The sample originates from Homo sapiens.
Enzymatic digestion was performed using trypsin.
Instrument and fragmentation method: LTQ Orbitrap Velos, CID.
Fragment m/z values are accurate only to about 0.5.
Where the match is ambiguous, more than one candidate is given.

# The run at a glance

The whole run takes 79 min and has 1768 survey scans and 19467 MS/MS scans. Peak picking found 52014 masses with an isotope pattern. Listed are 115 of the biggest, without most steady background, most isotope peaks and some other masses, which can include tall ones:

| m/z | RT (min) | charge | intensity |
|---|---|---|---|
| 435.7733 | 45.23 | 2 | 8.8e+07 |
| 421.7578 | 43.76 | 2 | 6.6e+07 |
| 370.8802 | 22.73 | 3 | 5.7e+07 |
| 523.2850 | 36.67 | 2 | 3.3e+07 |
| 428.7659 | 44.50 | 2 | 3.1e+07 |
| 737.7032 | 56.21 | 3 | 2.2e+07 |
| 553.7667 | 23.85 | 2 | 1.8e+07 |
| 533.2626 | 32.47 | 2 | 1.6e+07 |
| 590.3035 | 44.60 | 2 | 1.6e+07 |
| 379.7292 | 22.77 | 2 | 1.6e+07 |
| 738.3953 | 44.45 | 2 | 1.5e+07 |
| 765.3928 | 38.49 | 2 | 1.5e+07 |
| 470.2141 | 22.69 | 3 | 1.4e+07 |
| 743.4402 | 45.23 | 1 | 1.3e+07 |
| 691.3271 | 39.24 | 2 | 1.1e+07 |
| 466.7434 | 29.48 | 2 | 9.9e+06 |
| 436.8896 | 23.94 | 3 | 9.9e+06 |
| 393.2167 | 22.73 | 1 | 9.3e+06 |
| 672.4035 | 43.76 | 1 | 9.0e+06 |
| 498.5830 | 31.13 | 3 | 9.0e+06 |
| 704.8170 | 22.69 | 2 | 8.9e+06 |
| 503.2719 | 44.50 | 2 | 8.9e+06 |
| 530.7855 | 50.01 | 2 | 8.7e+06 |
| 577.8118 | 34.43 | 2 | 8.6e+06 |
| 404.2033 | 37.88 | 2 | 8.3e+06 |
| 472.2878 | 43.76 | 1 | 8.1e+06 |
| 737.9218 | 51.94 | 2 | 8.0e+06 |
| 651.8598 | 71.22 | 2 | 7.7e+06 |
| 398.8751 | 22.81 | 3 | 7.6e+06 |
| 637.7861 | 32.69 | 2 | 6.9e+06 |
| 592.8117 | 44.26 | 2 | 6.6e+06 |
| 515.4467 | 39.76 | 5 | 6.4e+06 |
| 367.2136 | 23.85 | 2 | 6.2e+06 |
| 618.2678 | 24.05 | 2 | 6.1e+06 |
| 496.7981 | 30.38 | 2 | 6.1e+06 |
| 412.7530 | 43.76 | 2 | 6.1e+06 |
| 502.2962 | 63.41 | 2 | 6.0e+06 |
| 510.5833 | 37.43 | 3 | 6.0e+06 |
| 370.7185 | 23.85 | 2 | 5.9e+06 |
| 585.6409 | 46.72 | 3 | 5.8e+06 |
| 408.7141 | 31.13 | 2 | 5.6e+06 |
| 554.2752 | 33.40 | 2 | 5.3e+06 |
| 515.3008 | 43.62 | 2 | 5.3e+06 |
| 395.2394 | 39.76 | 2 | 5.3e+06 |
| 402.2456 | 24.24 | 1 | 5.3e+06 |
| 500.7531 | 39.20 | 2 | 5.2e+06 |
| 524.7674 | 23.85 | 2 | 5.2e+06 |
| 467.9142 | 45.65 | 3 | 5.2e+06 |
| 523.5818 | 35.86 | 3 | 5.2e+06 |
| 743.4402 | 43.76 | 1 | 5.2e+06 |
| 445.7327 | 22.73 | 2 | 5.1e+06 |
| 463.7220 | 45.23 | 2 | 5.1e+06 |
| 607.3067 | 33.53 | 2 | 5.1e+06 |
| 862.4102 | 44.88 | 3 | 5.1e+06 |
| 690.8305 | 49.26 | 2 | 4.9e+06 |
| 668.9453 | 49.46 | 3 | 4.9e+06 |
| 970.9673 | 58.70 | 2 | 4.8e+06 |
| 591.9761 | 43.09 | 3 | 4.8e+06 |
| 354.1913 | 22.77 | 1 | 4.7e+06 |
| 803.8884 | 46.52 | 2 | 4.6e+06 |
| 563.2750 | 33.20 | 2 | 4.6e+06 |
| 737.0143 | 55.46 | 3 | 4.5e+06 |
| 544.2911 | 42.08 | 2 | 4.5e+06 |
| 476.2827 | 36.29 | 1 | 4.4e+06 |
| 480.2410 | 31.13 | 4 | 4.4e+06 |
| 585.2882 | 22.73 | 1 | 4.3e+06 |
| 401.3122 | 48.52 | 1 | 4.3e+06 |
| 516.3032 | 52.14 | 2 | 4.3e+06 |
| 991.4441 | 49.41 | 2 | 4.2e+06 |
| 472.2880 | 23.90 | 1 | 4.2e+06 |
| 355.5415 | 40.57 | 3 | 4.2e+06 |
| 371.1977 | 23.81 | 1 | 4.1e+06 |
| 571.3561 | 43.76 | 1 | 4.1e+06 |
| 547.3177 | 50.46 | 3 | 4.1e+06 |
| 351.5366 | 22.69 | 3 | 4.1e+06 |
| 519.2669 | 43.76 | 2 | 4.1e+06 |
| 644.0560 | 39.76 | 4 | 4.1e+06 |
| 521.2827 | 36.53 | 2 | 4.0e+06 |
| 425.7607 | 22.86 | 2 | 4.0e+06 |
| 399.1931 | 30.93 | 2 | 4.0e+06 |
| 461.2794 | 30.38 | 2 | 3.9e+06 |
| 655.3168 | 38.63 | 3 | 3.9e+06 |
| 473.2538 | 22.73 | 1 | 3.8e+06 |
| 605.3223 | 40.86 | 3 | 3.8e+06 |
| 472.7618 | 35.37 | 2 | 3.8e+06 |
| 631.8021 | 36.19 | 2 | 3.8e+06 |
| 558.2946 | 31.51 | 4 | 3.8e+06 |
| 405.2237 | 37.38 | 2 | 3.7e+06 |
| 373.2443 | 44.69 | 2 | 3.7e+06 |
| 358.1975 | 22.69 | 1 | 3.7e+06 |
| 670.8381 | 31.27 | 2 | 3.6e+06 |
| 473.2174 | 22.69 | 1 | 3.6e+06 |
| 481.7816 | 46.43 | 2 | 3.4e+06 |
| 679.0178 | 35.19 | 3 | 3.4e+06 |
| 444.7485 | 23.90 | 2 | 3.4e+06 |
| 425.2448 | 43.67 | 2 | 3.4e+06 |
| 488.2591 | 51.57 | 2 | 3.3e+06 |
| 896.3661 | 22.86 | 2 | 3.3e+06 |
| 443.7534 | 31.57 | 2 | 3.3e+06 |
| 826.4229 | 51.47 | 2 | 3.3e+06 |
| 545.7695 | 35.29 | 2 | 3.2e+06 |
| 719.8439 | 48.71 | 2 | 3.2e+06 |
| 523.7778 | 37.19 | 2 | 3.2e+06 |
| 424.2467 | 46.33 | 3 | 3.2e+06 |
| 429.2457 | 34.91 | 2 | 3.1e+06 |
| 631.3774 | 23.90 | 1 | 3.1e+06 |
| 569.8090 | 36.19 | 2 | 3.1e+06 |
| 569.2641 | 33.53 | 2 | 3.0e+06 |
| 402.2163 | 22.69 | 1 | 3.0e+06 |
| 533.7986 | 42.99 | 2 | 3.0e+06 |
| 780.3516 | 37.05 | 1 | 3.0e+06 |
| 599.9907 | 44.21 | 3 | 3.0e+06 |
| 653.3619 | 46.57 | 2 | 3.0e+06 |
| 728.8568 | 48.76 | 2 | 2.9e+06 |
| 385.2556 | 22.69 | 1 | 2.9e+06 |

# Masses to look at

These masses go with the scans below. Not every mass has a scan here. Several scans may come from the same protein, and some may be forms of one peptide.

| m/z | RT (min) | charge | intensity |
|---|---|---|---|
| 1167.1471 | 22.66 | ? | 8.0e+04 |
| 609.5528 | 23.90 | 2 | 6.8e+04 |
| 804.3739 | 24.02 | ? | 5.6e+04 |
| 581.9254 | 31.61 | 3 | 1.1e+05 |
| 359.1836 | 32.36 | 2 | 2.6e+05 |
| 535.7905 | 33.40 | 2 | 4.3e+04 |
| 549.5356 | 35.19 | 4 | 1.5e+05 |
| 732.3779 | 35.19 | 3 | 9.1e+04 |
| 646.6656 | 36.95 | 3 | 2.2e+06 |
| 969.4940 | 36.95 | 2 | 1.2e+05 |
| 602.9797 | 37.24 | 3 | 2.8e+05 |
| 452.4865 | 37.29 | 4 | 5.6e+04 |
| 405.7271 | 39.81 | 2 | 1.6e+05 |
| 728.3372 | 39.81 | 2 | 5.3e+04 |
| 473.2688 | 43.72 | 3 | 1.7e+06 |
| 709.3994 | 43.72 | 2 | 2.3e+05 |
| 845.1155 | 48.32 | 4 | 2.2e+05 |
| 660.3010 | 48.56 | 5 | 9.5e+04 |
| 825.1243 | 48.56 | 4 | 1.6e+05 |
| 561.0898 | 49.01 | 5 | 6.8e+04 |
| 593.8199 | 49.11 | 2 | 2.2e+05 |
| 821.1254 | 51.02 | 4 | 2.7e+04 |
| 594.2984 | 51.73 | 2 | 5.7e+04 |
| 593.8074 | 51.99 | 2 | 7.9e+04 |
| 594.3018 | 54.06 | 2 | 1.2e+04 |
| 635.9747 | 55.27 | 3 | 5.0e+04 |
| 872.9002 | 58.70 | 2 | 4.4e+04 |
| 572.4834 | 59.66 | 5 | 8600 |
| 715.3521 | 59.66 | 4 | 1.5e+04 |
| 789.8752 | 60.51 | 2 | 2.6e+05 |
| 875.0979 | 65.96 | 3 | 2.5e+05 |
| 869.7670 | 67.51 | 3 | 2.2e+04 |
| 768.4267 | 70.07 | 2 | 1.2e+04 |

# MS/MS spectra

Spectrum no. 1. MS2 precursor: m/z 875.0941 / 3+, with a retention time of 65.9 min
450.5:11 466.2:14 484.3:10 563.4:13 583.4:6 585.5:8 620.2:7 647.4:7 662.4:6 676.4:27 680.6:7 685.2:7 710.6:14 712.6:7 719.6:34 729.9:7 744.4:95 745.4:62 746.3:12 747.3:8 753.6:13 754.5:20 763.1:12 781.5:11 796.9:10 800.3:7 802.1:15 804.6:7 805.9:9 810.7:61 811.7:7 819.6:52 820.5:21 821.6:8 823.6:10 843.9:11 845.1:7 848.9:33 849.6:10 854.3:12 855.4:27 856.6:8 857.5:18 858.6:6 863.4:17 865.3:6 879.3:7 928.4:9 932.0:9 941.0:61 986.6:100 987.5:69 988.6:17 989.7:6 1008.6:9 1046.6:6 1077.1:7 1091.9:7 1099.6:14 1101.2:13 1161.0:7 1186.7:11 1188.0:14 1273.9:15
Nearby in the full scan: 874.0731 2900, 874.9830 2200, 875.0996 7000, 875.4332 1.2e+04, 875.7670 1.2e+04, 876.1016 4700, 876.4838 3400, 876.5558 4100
Call: M[+15.9949]PVKPDDEPPDLSSIIEPITEER
Match probability: 0.90
Alternative assignments: none
Protein: Chromodomain-helicase-DNA-binding protein 7 (CHD7, Q9P2D1)
Peaks accounted for:
y(8) 986.6
y(6) 744.4
y(8) 13C 987.5
b(15)++ 819.6
b(13)++ 719.6
y(15)++ 848.9
y(7)-H2O 855.4
b(13)-H2O++ 710.6
y(9) 1099.6
b(14)++ 763.1
y(10) 1186.7
b(8) 928.4
y(7)-H2O 13C 856.6
y(14)++ 800.3
y(5) 647.4

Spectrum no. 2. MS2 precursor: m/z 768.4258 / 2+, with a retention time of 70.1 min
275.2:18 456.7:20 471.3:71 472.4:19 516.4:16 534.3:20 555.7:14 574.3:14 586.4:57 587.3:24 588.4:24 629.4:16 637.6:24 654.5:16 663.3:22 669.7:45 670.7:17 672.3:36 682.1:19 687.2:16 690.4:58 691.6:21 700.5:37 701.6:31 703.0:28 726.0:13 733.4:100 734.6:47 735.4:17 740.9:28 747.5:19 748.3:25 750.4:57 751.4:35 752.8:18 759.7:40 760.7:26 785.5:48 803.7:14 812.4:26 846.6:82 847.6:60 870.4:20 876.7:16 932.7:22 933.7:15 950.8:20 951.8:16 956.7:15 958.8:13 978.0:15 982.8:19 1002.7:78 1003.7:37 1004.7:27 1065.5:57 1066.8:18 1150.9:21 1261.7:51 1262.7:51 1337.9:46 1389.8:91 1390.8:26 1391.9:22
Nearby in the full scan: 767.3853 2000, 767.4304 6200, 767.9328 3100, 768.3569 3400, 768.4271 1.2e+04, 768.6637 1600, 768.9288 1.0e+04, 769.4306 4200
Call: VVSTFGVIFDPVKQ
Match probability: 0.99
Alternative assignments: none
Protein: Chromodomain-helicase-DNA-binding protein 7 (CHD7, Q9P2D1)
Peaks accounted for:
y(6) 733.4
b(13) 1389.8
y(7) 846.6
y(9) 1002.7
y(4) 471.3
b(7) 690.4
y(5) 586.4
b(10) 1065.5
b(12) 1261.7
b(12) 13C 1262.7
b(8)-H2O 785.5
y(6) 13C 734.6
y(12) 1337.9
y(12)++ 669.7
parent-H2O++ 759.7
y(9) 13C 1003.7
b(13) 13C 1390.8
y(5) 13C 587.3
b(9)-H2O 932.7
b(7) 13C 691.6
b(5) 534.3
y(4) 13C 472.4
y(2) 275.2
b(5)-H2O 516.4
b(9)-H2O 13C 933.7
b(8) 803.7

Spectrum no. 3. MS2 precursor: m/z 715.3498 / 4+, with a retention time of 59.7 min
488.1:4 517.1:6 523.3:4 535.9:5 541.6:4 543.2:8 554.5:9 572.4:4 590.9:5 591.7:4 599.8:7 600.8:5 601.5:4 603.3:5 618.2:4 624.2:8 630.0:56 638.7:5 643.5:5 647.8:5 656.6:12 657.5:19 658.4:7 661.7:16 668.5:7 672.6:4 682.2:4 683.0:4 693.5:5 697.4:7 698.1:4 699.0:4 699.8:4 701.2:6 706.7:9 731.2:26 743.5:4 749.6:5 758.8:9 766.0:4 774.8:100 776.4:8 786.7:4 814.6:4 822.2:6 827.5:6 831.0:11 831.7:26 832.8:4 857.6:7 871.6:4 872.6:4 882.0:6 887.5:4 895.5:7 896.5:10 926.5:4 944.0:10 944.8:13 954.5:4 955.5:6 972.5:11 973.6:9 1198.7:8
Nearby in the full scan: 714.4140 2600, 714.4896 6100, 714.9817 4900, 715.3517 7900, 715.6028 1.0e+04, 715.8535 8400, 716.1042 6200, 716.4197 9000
Call: TDYHILNDPELSFLDAHKNFAQNR
Match probability: 0.99
Alternative assignments: none
Protein: Chromodomain-helicase-DNA-binding protein 7 (CHD7, Q9P2D1)
Peaks accounted for:
y(13)++ 774.8
y(16)+++ 630.0
y(12)++ 731.2
y(11)++ 657.5
b(17)+++ 661.7
b(11)++ 656.6
y(14)++ 831.0
b(8) 972.5
y(16)++ 944.0
y(14)+++ 554.5
b(10) 1198.7
b(6) 743.5
b(8)-H2O 954.5

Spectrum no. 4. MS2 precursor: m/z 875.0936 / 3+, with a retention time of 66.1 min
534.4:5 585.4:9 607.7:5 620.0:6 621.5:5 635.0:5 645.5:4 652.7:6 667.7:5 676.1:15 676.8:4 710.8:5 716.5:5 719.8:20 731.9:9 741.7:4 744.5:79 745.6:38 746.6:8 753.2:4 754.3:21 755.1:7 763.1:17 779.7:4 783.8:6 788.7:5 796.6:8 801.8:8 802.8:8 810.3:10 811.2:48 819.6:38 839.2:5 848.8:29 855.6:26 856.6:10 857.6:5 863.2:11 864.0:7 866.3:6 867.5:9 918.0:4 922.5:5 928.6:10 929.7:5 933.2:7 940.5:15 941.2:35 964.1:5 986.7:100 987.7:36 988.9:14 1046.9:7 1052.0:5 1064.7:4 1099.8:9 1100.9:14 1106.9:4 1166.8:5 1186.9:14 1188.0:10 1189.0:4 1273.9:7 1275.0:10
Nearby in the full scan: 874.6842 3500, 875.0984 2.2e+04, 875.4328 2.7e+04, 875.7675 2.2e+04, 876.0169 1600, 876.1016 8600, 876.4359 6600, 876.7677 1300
The same precursor as scan 1 and at about the same time. Recurring here: that scan's b(8), b(14)++, b(15)++, y(6), y(8), y(9), y(10) and y(15)++.
Call: M[+15.9949]PVKPDDEPPDLSSIIEPITEER
Match probability: 0.90
Alternative assignments: none
Protein: Chromodomain-helicase-DNA-binding protein 7 (CHD7, Q9P2D1)
Peaks accounted for:
y(8) 986.7
y(6) 744.5
b(15)++ 819.6
y(6) 13C 745.6
y(8) 13C 987.7
y(15)++ 848.8
y(7)-H2O 855.6
b(14)++ 763.1
b(12)++ 676.1
b(17)++ 940.5
y(10) 1186.9
y(10) 13C 1188.0
b(8) 928.6
y(9) 1099.8
y(11) 1273.9
b(8) 13C 929.7
y(4) 534.4

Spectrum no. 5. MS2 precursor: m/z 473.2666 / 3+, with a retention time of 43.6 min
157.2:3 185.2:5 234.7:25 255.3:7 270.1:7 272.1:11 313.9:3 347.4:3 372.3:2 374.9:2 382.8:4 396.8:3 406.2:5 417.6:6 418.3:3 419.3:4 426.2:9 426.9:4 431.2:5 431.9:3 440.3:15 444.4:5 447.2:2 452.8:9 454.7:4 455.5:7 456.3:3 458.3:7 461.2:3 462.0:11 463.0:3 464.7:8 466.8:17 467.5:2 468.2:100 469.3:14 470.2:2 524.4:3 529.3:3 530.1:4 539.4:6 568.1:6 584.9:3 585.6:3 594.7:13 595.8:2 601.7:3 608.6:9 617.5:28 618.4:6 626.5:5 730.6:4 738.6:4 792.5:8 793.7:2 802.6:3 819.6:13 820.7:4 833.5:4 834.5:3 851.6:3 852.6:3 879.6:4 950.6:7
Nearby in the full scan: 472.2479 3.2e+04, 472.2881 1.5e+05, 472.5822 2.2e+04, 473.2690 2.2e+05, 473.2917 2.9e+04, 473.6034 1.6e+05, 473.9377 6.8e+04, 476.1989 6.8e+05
Call: ALVNHSGLSAPVPR
Match probability: 0.99
Alternative assignments: none
Protein: Chromodomain-helicase-DNA-binding protein 7 (CHD7, Q9P2D1)
Peaks accounted for:
y(4) 468.2
y(12)++ 617.5
y(4)++ 234.7
b(10)-H2O++ 466.8
b(9)++ 440.3
y(4) 13C 469.3
y(2) 272.1
y(12)-H2O++ or y(6)-H2O 608.6
b(8) 792.5
b(10) 950.6
y(5) 539.4
y(11)++ 568.1
y(6) 626.5
b(2) 185.2
b(9) 879.6
b(11)++ 524.4
b(8) 13C 793.7

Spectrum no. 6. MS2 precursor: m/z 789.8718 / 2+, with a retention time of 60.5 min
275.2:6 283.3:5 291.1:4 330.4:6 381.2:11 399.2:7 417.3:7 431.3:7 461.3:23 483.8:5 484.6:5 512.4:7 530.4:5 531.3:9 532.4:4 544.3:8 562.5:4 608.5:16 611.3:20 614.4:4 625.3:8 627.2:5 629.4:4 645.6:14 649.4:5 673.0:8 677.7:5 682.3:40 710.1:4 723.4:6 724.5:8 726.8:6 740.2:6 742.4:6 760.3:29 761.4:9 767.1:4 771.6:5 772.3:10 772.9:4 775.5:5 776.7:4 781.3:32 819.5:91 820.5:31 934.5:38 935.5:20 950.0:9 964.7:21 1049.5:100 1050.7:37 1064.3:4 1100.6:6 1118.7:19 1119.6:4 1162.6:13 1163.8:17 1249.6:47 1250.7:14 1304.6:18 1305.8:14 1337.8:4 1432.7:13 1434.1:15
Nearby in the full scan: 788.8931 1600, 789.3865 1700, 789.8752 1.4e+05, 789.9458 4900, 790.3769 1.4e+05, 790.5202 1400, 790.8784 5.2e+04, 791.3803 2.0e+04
Call: TDISLDDPNFWQK
Match probability: 0.99
Alternative assignments: none
Protein: Chromodomain-helicase-DNA-binding protein 7 (CHD7, Q9P2D1) (or a close relative)
Peaks accounted for:
y(8) 1049.5
y(6) 819.5
y(10) 1249.6
y(11)++ 682.3
y(7) 934.5
y(8) 13C 1050.7
parent-H2O++ 781.3
y(6) 13C 820.5
b(7) 760.3
y(3) 461.3
y(7) 13C 935.5
b(10) 1118.7
b(11) 1304.6
y(4) 608.5
y(10) 13C 1250.7
b(12) 1432.7
y(9) 1162.6
b(7) 13C 761.4
y(10)++ 625.3
b(4) 417.3
b(4)-H2O 399.2
b(5)-H2O 512.4
b(7)-H2O 742.4
b(10)-H2O 1100.6
y(2) 275.2
b(5) 530.4
b(10) 13C 1119.6

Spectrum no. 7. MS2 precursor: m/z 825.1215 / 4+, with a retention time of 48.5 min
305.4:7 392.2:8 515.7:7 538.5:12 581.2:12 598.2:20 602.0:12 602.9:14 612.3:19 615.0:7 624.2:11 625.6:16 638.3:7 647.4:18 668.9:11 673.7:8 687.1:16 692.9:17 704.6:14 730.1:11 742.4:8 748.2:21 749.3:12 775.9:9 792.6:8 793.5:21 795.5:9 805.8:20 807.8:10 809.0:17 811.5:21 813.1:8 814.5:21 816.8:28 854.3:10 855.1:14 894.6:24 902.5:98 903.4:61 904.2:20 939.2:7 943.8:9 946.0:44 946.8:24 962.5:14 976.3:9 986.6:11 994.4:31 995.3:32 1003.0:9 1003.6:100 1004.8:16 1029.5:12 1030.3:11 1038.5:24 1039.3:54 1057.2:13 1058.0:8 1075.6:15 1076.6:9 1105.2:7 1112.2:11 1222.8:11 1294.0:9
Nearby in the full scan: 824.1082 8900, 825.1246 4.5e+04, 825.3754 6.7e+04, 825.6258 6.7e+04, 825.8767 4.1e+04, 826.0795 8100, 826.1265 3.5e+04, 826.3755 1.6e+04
Call: TPFKDEIDEFANSPSEDKEESM[+15.9949]EIHATGK
Match probability: 0.90
Alternative assignments: none
Protein: Chromodomain-helicase-DNA-binding protein 7 (CHD7, Q9P2D1)
Peaks accounted for:
y(8) 902.5
y(8) 13C 903.4
y(17)++ 946.0
y(19)++ 1038.5
b(13)++ 748.2
b(7)-NH3 814.5
b(11)++ 647.4
y(19)+++ 692.9
b(9) 1075.6
b(12)++ 704.6
b(9)++ 538.5
y(20)++ 1112.2
y(15)++ 854.3
y(18)++ 1003.0
b(9) 13C 1076.6
y(3) 305.4

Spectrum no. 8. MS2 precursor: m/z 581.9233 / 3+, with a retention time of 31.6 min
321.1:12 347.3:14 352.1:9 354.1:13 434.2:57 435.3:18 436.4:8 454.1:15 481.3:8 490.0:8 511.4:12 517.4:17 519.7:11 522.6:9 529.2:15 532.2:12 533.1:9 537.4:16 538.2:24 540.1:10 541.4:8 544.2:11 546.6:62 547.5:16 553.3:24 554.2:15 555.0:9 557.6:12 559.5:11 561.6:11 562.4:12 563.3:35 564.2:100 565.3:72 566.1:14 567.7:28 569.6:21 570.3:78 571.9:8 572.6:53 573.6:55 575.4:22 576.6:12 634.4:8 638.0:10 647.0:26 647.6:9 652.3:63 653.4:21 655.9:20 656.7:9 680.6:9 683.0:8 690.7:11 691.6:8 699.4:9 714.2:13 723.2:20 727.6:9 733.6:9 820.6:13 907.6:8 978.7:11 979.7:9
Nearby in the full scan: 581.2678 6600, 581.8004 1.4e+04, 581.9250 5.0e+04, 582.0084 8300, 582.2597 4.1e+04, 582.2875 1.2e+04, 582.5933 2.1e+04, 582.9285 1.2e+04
Call: GKNFDEESNASMSTAR
Match probability: 0.99
Alternative assignments: none
Protein: Chromodomain-helicase-DNA-binding protein 7 (CHD7, Q9P2D1)
Peaks accounted for:
y(6) 652.3
b(10)++ 546.6
y(4) 434.2
y(15)+++ 563.3
y(6) 13C 653.4
y(7) or y(13)++ 723.2
b(12)++ 655.9
y(4) 13C 435.3
y(3) 347.3
b(9)++ 511.4
b(5) 562.4
b(13)++ 699.4
y(6)-H2O 634.4

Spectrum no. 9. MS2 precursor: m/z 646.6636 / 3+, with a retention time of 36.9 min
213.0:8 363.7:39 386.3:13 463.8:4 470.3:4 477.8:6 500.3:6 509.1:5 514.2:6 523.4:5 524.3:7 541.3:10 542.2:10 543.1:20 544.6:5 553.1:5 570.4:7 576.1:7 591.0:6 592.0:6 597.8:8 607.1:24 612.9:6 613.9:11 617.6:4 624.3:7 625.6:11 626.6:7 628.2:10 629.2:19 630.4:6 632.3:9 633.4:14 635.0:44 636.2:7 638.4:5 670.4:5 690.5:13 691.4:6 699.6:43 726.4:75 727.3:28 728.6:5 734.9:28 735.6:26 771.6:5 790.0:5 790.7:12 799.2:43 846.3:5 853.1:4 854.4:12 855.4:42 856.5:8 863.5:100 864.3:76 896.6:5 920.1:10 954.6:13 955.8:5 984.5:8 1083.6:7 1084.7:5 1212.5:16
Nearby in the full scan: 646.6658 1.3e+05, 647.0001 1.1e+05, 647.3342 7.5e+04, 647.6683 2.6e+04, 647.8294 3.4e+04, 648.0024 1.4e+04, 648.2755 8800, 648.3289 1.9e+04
Call: VLEQAEGKVEEPENPAAK
Match probability: 0.99
Alternative assignments: none
Protein: Chromodomain-helicase-DNA-binding protein 7 (CHD7, Q9P2D1)
Peaks accounted for:
y(16)++ 863.5
y(7) 726.4
y(12)++ 635.0
y(13)++ 699.6
y(15)++ 799.2
y(8) or b(8) 855.4
y(7)++ 363.7
y(14)++ 734.9
b(11)++ 607.1
y(6) 629.2
b(11) 1212.5
b(9) 954.6
y(4) 386.3
y(13)-H2O++ 690.5
y(16)-H2O++ 854.4
y(17)+++ 613.9
b(5) 541.3
y(17)++ 920.1
y(9) 984.5
b(2) 213.0
b(5)-NH3 524.3
y(5) 500.3
y(6) 13C 630.4
b(9)++ 477.8
b(6) 670.4
b(5)-H2O 523.4
y(15)-H2O++ 790.0
b(17)++ 896.6
b(4) 470.3

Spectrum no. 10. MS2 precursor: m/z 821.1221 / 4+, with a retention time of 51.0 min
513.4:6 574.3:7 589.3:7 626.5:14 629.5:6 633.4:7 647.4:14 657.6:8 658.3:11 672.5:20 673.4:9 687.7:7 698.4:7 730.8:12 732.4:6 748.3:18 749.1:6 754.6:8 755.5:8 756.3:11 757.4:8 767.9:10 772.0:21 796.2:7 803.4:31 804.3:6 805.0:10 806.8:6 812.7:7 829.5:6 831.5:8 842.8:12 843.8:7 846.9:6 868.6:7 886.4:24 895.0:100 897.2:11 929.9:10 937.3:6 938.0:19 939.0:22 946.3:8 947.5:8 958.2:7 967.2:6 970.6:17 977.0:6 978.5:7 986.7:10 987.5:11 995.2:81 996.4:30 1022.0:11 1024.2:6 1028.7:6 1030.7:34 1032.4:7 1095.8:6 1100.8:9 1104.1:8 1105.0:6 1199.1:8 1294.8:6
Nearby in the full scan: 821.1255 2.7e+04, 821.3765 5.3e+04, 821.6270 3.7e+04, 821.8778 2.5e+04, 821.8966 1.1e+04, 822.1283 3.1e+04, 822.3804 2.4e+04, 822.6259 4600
Against scan 7, the neutral mass is about 16.00 Da lighter. Shared peaks include that scan's b(11)++. Moved by the same mass, divided by the ion's charge: that scan's y(8) to 886.4, y(17)++ to 938.0, y(18)++ to 995.2, y(19)++ to 1030.7, y(20)++ to 1104.1.
Call: TPFKDEIDEFANSPSEDKEESMEIHATGK
Match probability: 0.99
Alternative assignments: none
Protein: Chromodomain-helicase-DNA-binding protein 7 (CHD7, Q9P2D1)
Peaks accounted for:
y(18)++ 995.2
y(19)++ 1030.7
a(7) 803.4
y(8) 886.4
y(17)++ 938.0
b(11)++ 647.4
y(6) 626.5
y(20)++ 1104.1
b(5) 589.3
y(5) 513.4

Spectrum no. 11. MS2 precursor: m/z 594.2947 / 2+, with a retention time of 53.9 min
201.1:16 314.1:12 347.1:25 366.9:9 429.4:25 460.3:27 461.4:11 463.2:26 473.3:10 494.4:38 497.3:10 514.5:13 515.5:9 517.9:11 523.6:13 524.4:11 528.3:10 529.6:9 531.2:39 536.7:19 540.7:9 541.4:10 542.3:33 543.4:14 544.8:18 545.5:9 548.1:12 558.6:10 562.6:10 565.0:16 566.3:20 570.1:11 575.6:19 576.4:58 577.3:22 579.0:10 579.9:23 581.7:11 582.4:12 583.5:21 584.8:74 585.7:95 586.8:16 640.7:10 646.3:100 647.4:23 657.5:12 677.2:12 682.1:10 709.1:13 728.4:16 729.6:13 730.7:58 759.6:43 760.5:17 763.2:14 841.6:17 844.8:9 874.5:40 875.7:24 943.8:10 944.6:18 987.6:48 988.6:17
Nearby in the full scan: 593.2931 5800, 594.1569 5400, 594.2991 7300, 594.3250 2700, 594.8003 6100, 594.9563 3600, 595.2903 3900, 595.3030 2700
Call: AELDIDALN[+0.9840]GR
Match probability: 0.90
Alternative assignments: none
Protein: Chromodomain-helicase-DNA-binding protein 7 (CHD7, Q9P2D1)
Peaks accounted for:
y(6) 646.3
parent-H2O++ 585.7
y(9) 987.6
y(7) 759.6
y(8) 874.5
y(5) 531.2
y(9)++ 494.4
b(5) 542.3
y(4) 460.3
y(3) 347.1
y(6) 13C 647.4
b(8) 841.6
y(9) 13C 988.6
y(7) 13C 760.5
b(2) 201.1
b(7) 728.4
b(5) 13C 543.4
b(3) 314.1
y(4) 13C 461.4

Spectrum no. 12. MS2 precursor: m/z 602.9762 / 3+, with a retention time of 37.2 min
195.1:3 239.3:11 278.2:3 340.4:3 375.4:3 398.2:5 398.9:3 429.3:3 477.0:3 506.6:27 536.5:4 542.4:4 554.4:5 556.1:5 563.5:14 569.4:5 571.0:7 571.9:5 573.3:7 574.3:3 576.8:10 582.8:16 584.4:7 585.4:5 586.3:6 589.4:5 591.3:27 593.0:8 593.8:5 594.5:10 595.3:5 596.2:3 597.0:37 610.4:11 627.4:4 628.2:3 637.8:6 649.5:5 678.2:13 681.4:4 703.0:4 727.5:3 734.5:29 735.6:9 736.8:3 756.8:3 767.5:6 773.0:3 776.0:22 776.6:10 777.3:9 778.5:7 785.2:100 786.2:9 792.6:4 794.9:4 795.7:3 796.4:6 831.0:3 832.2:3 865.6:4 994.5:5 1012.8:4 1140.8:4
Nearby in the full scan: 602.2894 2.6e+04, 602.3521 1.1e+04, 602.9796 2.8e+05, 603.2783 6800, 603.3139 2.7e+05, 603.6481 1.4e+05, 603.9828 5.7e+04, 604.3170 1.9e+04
Call: THTITIESEGKGSTFAK
Match probability: 0.99
Alternative assignments: none
Protein: Chromodomain-helicase-DNA-binding protein 7 (CHD7, Q9P2D1)
Peaks accounted for:
y(15)++ 785.2
parent-H2O+++ 597.0
y(14)++ 734.5
y(10)++ 506.6
y(15)-H2O++ 776.0
y(13)++ 678.2
y(6) 610.4
b(2) 239.3
y(11)++ 571.0
b(7) 796.4
b(5) 554.4
b(6)-H2O 649.5
y(12)++ 627.4
y(11) 1140.8
b(16)++ 831.0
b(3) 340.4

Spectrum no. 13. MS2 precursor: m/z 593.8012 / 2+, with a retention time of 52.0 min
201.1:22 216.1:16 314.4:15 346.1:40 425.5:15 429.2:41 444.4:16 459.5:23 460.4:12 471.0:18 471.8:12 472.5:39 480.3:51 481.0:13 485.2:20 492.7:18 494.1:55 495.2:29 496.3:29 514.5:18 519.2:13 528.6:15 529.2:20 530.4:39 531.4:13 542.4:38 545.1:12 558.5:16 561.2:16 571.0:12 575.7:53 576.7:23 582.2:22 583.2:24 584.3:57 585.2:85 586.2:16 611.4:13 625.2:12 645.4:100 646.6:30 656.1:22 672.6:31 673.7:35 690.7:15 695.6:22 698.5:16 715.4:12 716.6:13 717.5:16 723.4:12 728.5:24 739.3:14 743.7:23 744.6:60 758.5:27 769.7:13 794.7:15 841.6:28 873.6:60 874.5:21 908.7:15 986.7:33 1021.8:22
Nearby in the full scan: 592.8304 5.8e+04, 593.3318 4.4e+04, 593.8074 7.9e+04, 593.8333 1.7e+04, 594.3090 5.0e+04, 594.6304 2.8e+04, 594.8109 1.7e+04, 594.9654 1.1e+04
Relative to scan 11, this peptide measures about 0.99 Da lighter. The peaks in common include scan 11's b(2), b(3), b(5), b(7), b(8) and y(9)++.
Call: AELDIDALNGR
Match probability: 0.99
Alternative assignments: none
Protein: Chromodomain-helicase-DNA-binding protein 7 (CHD7, Q9P2D1)
Peaks accounted for:
y(6) 645.4
parent-H2O++ 585.2
y(8) 873.6
y(9)++ 494.1
b(4) 429.2
y(3) 346.1
y(5) 530.4
b(5) 542.4
y(9) 986.7
b(8) 841.6
y(7) 758.5
b(7) 728.5
y(4) 459.5
b(2) 201.1
y(8) 13C 874.5
y(10)++ 558.5
b(3) 314.4
y(5) 13C 531.4

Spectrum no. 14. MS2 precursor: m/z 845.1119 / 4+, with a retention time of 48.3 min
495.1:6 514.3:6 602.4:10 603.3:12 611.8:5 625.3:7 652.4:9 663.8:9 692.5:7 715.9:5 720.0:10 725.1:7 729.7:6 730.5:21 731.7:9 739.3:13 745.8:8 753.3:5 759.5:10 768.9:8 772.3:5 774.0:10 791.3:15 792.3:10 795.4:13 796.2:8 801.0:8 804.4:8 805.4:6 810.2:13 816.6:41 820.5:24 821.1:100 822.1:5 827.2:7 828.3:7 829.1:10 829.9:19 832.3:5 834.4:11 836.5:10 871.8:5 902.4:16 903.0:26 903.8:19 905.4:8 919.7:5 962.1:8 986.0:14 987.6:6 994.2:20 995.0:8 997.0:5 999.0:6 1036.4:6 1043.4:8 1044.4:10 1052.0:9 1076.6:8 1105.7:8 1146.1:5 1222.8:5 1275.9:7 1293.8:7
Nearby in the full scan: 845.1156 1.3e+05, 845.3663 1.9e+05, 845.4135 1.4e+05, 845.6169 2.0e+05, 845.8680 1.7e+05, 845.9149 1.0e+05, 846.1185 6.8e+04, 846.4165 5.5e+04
Call: TPFKDEIDEFANS[+79.9663]PSEDKEESM[+15.9949]EIHATGK
Match probability: 0.45
Alternative assignments: TPFKDEIDEFANSPS[+79.9663]EDKEESM[+15.9949]EIHATGK 0.05
Protein: Chromodomain-helicase-DNA-binding protein 7 (CHD7, Q9P2D1), if the peptide is right
Peaks accounted for, assuming the first:
parent-H3PO4++++ 821.1
y(18)-H3PO4++ 994.2
y(8) 902.4
y(17)++ 986.0
y(14)++ 810.2
b(14)++ 836.5
y(13)++ 745.8
y(18)++ 1043.4
b(11) 1293.8
b(20)-H3PO4++ 1146.1
b(10)++ 611.8

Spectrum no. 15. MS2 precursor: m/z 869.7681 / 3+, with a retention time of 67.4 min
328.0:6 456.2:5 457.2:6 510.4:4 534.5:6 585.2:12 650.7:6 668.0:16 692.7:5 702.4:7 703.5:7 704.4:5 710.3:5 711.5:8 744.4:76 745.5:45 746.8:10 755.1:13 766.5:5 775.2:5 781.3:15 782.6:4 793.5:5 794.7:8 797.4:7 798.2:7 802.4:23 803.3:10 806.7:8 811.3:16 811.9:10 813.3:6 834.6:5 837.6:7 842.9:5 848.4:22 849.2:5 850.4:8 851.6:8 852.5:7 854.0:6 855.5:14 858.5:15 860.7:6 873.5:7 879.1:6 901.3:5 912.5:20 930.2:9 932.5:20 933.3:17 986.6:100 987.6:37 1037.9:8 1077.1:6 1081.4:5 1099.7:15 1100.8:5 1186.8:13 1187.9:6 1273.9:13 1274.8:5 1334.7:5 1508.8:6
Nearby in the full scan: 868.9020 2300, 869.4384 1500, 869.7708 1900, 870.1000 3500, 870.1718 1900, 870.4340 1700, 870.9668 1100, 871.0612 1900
Relative to scan 4, this peptide measures about 15.98 Da lighter. Shared peaks include that scan's y(4), y(6), y(8), y(9), y(10), y(11) and y(15)++. Moved by the same mass, divided by the ion's charge: scan 4's b(8) to 912.5, b(12)++ to 668.0, b(14)++ to 755.1, b(15)++ to 811.3, b(17)++ to 932.5.
Call: MPVKPDDEPPDLSSIIEPITEER
Match probability: 0.99
Alternative assignments: none
Protein: Chromodomain-helicase-DNA-binding protein 7 (CHD7, Q9P2D1)
Peaks accounted for:
y(8) 986.6
y(6) 744.4
y(6) 13C 745.5
y(8) 13C 987.6
b(15)-H2O++ 802.4
y(15)++ 848.4
b(17)++ 932.5
b(8) 912.5
b(15)++ 811.3
b(12)++ 668.0
y(9) 1099.7
y(7)-H2O 855.5
y(11) 1273.9
b(14)++ 755.1
y(10) 1186.8
b(13)++ 711.5
b(19)++ 1037.9
b(13)-H2O++ 702.4
y(7) 873.5
b(14) 1508.8
y(10) 13C 1187.9
y(4) 534.5
y(9) 13C 1100.8
b(4) 456.2
y(11) 13C 1274.8
b(12) 1334.7
b(7)-NH3 766.5

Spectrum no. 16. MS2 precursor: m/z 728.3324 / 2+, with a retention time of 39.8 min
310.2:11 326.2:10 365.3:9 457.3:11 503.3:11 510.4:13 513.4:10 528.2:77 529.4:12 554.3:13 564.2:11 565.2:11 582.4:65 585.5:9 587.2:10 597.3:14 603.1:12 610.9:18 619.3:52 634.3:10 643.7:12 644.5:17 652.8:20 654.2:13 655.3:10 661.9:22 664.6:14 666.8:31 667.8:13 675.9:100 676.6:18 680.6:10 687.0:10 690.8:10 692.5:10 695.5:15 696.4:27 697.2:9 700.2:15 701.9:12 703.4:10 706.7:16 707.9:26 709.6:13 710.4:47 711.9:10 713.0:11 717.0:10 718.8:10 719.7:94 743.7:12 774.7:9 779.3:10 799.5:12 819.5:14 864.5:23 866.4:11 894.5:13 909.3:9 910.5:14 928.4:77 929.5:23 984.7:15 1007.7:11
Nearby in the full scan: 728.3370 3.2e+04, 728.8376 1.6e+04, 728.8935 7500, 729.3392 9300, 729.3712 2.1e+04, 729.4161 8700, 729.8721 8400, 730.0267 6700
Call: M[+15.9949]PVKPDDEPPDLS
Match probability: 0.95
Alternative assignments: none
Protein: Chromodomain-helicase-DNA-binding protein 7 (CHD7, Q9P2D1)
Peaks accounted for:
b(12)++ 675.9
parent-H2O++ 719.7
b(8) 928.4
y(5) 528.2
b(11)++ 619.3
b(8) 13C 929.5
y(5) 13C 529.4
b(7) 799.5
b(3)-H2O 326.2

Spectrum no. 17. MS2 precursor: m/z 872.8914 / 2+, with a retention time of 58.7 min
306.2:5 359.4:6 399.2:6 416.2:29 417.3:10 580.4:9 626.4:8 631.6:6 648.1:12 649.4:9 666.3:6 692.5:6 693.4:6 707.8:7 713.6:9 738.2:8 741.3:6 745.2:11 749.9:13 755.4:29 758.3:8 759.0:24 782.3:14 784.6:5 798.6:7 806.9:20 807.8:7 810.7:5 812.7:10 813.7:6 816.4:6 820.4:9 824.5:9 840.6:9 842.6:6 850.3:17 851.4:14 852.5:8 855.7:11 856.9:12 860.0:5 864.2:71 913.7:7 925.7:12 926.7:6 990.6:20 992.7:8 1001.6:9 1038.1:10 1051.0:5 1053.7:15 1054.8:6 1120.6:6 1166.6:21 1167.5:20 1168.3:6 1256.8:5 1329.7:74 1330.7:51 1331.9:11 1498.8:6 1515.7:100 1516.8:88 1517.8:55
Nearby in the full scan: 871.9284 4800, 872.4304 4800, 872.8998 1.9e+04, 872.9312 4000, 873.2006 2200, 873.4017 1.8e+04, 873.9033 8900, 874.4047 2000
Call: HSESNAELGQLYWPN
Match probability: 0.99
Alternative assignments: none
Protein: Chromodomain-helicase-DNA-binding protein 7 (CHD7, Q9P2D1)
Peaks accounted for:
b(13) 1515.7
b(13) 13C 1516.8
b(12) 1329.7
parent-H2O++ 864.2
b(12) 13C 1330.7
b(7) 755.4
y(3) 416.2
b(11) 1166.6
y(8) 990.6
y(3) 13C 417.3
y(6) 820.4
b(6) 626.4
b(13)-NH3 1498.8
y(3)-NH3 399.2
y(5) 692.5

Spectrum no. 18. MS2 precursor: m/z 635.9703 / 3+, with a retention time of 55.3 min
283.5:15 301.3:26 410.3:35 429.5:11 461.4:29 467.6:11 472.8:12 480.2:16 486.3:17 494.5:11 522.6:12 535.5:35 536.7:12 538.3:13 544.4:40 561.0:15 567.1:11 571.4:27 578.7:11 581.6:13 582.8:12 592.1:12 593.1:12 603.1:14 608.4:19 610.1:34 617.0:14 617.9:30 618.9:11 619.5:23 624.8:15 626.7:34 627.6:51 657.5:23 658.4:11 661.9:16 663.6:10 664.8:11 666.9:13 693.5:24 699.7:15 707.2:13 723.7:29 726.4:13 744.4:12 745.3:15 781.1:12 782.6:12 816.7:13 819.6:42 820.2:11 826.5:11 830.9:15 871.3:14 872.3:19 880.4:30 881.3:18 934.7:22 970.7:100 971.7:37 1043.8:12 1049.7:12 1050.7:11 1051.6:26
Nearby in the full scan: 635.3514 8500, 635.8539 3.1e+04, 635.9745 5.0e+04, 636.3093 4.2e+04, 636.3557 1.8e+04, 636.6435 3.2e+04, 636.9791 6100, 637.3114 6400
Against scan 6, this peptide measures about 327.16 Da heavier. Recurring here: that scan's y(3), y(4) and y(6). Moved by the same mass: that scan's b(4) to 744.4 (b(7) here).
Call: GNRTDISLDDPNFWQK
Match probability: 0.99
Alternative assignments: none
Protein: Chromodomain-helicase-DNA-binding protein 7 (CHD7, Q9P2D1) (or a close relative)
Peaks accounted for:
y(6) 819.6
b(5) or b(10)++ 544.4
y(6)++ 410.3
b(10)-H2O++ 535.5
b(15)++ 880.4
b(13)++ 723.7
y(3) 461.4
b(6) 657.5
y(4) 608.4
b(14)++ 816.7
b(7) 744.4
b(8)++ 429.5
b(6) 13C 658.4

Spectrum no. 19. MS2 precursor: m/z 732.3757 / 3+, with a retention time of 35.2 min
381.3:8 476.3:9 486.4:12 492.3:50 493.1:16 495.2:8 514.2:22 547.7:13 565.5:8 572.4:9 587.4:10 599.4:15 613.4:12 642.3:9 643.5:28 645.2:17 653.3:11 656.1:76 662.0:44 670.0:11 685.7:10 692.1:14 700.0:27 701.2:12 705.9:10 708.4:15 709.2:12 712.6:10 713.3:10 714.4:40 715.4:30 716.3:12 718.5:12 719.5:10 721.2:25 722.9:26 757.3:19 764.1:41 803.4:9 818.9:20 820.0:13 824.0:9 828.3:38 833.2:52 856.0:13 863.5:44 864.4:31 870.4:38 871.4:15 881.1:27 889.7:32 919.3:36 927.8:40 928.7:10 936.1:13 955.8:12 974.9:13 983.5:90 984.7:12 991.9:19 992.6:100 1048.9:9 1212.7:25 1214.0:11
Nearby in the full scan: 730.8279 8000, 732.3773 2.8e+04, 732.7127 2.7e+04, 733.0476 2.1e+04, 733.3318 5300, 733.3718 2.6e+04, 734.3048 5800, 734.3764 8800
Compared with scan 9, the neutral mass is about 257.14 Da heavier. Shared peaks include that scan's b(11). Moved by the same mass, divided by the ion's charge: scan 9's y(4) to 643.5 (y(6) here), y(5) to 757.3 (y(7) here), y(7) to 983.5 (y(9) here), y(7)++ to 492.3 (y(9)++ here), y(13)++ to 828.3 (y(15)++ here).
Call: VLEQAEGKVEEPENPAAKEK
Match probability: 0.90
Alternative assignments: none
Protein: Chromodomain-helicase-DNA-binding protein 7 (CHD7, Q9P2D1)
Peaks accounted for:
y(9) 983.5
y(9)++ 492.3
y(18)+++ or y(12)-H2O++ 662.0
y(16)++ 863.5
y(17)++ 927.8
y(15)++ 828.3
y(6) 643.5
b(11) 1212.7
y(18)++ 991.9
y(7) 757.3
y(9) 13C 984.7
b(6)-NH3 653.3
y(19)++ 1048.9

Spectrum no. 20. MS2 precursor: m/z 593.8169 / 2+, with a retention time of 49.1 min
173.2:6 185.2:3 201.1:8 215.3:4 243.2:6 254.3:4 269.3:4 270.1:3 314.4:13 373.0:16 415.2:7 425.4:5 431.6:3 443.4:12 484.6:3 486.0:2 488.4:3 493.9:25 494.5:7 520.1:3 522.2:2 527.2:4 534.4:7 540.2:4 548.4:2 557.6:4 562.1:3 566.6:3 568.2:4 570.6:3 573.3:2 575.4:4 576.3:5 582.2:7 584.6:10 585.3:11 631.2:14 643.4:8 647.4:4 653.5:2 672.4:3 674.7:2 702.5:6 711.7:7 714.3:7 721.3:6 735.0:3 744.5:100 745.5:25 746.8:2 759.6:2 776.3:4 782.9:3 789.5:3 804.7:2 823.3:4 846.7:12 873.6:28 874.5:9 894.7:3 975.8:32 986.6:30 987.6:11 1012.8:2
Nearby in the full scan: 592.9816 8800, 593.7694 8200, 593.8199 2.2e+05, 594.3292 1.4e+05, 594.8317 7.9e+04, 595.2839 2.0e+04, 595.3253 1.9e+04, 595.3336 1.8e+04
Against scan 15, the neutral mass is about 1420.66 Da lighter. Recurring here: scan 15's y(4), y(6), y(7) and y(8).
Call: SIIEPITEER
Match probability: 0.99
Alternative assignments: none
Protein: Chromodomain-helicase-DNA-binding protein 7 (CHD7, Q9P2D1)
Peaks accounted for:
y(6) 744.5
y(8) 986.6
y(7) 873.6
y(6) 13C 745.5
y(8)++ 493.9
y(6)++ 373.0
b(3) 314.4
b(4) 443.4
y(8) 13C 987.6
y(7) 13C 874.5
b(2) 201.1
y(4) 534.4
a(2) 173.2
b(4)-H2O 425.4
y(5) 647.4
b(6) 653.5

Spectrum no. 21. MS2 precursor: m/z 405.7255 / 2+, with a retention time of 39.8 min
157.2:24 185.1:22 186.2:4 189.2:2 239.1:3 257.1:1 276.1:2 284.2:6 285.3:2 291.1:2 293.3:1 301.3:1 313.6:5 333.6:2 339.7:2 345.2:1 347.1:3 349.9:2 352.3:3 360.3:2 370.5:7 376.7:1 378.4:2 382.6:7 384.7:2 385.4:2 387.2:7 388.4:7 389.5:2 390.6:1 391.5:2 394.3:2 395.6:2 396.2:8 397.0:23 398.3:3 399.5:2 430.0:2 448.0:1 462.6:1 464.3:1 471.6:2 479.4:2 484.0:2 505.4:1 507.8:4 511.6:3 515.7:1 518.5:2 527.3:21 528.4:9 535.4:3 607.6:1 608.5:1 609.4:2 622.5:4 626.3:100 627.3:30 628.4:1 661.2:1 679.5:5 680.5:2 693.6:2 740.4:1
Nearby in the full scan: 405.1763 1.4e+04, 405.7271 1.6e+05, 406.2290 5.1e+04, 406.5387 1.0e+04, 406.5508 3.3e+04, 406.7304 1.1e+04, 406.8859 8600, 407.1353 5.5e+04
Call: ALVNHSGL
Match probability: 0.99
Alternative assignments: none
Protein: Chromodomain-helicase-DNA-binding protein 7 (CHD7, Q9P2D1)
Peaks accounted for:
y(6) 626.3
y(6) 13C 627.3
a(2) 157.2
parent-H2O++ 397.0
b(2) 185.1
y(5) 527.3
y(5) 13C 528.4
b(3) 284.2
b(7) 679.5
b(6) 622.5
b(5) 535.4
b(4) 398.3
y(3) 276.1
b(7) 13C 680.5

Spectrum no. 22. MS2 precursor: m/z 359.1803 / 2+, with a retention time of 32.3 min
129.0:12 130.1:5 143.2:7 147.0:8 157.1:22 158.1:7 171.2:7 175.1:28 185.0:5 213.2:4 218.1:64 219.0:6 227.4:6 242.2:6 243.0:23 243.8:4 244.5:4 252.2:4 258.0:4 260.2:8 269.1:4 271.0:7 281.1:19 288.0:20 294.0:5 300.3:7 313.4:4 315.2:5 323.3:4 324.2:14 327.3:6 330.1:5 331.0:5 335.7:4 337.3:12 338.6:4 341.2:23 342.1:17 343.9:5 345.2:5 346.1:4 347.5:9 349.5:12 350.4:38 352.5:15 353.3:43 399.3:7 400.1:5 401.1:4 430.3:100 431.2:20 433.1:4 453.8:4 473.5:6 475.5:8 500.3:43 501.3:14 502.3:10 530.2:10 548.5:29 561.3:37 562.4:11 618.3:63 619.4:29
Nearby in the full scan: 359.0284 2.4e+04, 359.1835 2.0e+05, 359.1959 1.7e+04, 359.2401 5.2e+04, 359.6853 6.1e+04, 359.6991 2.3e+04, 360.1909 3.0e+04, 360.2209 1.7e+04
Call: VGMPDAK
Match probability: 0.95
Alternative assignments: none
Protein: Chromodomain-helicase-DNA-binding protein 7 (CHD7, Q9P2D1)
Peaks accounted for:
y(4) 430.3
y(2) 218.1
y(6) 618.3
b(5) 500.3
parent-H2O++ 350.4
y(5) 561.3
y(6) 13C 619.4
b(2) 157.1
y(4) 13C 431.2
b(3) 288.0
y(5)++ 281.1
b(5) 13C 501.3
y(5) 13C 562.4
a(3) 260.2
y(3)-H2O 315.2

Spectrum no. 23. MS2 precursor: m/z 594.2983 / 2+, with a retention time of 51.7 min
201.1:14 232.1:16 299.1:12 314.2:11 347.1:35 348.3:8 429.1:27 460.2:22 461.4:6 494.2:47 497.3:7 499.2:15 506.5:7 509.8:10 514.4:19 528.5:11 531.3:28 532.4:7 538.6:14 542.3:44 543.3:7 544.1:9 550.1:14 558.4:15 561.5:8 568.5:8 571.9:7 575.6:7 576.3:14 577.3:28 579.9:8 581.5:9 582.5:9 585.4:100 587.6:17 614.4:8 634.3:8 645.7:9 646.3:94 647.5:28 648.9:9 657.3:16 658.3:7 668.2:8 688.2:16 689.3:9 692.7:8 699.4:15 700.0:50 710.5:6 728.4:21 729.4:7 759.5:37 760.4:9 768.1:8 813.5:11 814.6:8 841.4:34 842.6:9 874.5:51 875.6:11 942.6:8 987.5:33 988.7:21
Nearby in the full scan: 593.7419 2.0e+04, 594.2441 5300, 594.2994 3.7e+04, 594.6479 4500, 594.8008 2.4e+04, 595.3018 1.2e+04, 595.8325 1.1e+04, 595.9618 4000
Same precursor as scan 11, but 2 min earlier. The peaks in common include that scan's y(3), y(4), y(5), y(6), y(7), y(8), y(9) and y(9)++.
Call: AELDIDALN[+0.9840]GR
Match probability: 0.98
Alternative assignments: none
Protein: Chromodomain-helicase-DNA-binding protein 7 (CHD7, Q9P2D1)
Peaks accounted for:
parent-H2O++ 585.4
y(6) 646.3
y(8) 874.5
y(9)++ 494.2
b(5) 542.3
y(7) 759.5
y(3) 347.1
b(8) 841.4
y(9) 987.5
y(5) 531.3
y(6) 13C 647.5
b(4) 429.1
y(4) 460.2
b(7) 728.4
y(2) 232.1
b(6) 657.3
b(2) 201.1
b(3) 314.2
y(8) 13C 875.6
b(8) 13C 842.6
y(7) 13C 760.4
b(6) 13C 658.3
b(7) 13C 729.4
b(5) 13C 543.3
y(5) 13C 532.4
y(4) 13C 461.4

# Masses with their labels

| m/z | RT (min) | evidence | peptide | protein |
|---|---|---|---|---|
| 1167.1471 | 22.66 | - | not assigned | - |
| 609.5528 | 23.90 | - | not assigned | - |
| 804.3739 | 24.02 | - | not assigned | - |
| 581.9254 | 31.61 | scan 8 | GKNFDEESNASMSTAR | CHD7 |
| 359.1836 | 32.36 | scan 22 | VGMPDAK | CHD7 |
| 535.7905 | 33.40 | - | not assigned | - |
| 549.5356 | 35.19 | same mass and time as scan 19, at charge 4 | VLEQAEGKVEEPENPAAKEK | CHD7 |
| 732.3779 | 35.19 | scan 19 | VLEQAEGKVEEPENPAAKEK | CHD7 |
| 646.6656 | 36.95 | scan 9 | VLEQAEGKVEEPENPAAK | CHD7 |
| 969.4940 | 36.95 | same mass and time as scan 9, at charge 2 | VLEQAEGKVEEPENPAAK | CHD7 |
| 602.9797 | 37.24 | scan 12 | THTITIESEGKGSTFAK | CHD7 |
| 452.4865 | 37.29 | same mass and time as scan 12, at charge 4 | THTITIESEGKGSTFAK | CHD7 |
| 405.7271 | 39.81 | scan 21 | ALVNHSGL | CHD7 |
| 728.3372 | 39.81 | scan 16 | M[+15.9949]PVKPDDEPPDLS | CHD7 |
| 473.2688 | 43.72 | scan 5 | ALVNHSGLSAPVPR | CHD7 |
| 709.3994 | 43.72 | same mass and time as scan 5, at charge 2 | ALVNHSGLSAPVPR | CHD7 |
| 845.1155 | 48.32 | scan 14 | TPFKDEIDEFANS[+79.9663]PSEDKEESM[+15.9949]EIHATGK (only a guess) | CHD7, if the peptide is right |
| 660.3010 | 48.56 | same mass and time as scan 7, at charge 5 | TPFKDEIDEFANSPSEDKEESM[+15.9949]EIHATGK | CHD7 |
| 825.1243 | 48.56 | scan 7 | TPFKDEIDEFANSPSEDKEESM[+15.9949]EIHATGK | CHD7 |
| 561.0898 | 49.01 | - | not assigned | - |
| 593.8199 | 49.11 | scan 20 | SIIEPITEER | CHD7 |
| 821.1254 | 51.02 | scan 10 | TPFKDEIDEFANSPSEDKEESMEIHATGK | CHD7 |
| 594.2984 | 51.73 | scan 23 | AELDIDALN[+0.9840]GR | CHD7 |
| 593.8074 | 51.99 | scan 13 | AELDIDALNGR | CHD7 |
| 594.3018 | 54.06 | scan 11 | AELDIDALN[+0.9840]GR | CHD7 |
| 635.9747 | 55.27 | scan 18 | GNRTDISLDDPNFWQK | CHD7 (or a close relative) |
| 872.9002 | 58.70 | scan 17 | HSESNAELGQLYWPN | CHD7 |
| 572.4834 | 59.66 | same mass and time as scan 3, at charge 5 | TDYHILNDPELSFLDAHKNFAQNR | CHD7 |
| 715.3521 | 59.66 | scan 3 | TDYHILNDPELSFLDAHKNFAQNR | CHD7 |
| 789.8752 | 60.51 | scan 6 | TDISLDDPNFWQK | CHD7 (or a close relative) |
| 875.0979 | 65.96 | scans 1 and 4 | M[+15.9949]PVKPDDEPPDLSSIIEPITEER | CHD7 |
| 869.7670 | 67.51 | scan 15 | MPVKPDDEPPDLSSIIEPITEER | CHD7 |
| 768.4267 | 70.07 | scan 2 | VVSTFGVIFDPVKQ | CHD7 |

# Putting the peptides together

- Scans 1, 2, 3, 4, 5, 6, 7, 8, 9, 10, 11, 12, 13, 15, 16, 17, 18, 19, 20, 21, 22 and 23: 17 peptides of Chromodomain-helicase-DNA-binding protein 7 (CHD7, Q9P2D1). These scans cover residues 1495-1511, 1518-1533, 1538-1548, 1678-1691, 1821-1827, 1862-1905, 1977-1990, 2028-2050, 2112-2135, 2167-2186 and 2265-2280 of its 2997 residues. 2 of the peptides could also come from a close relative. Scan 14 may belong here too.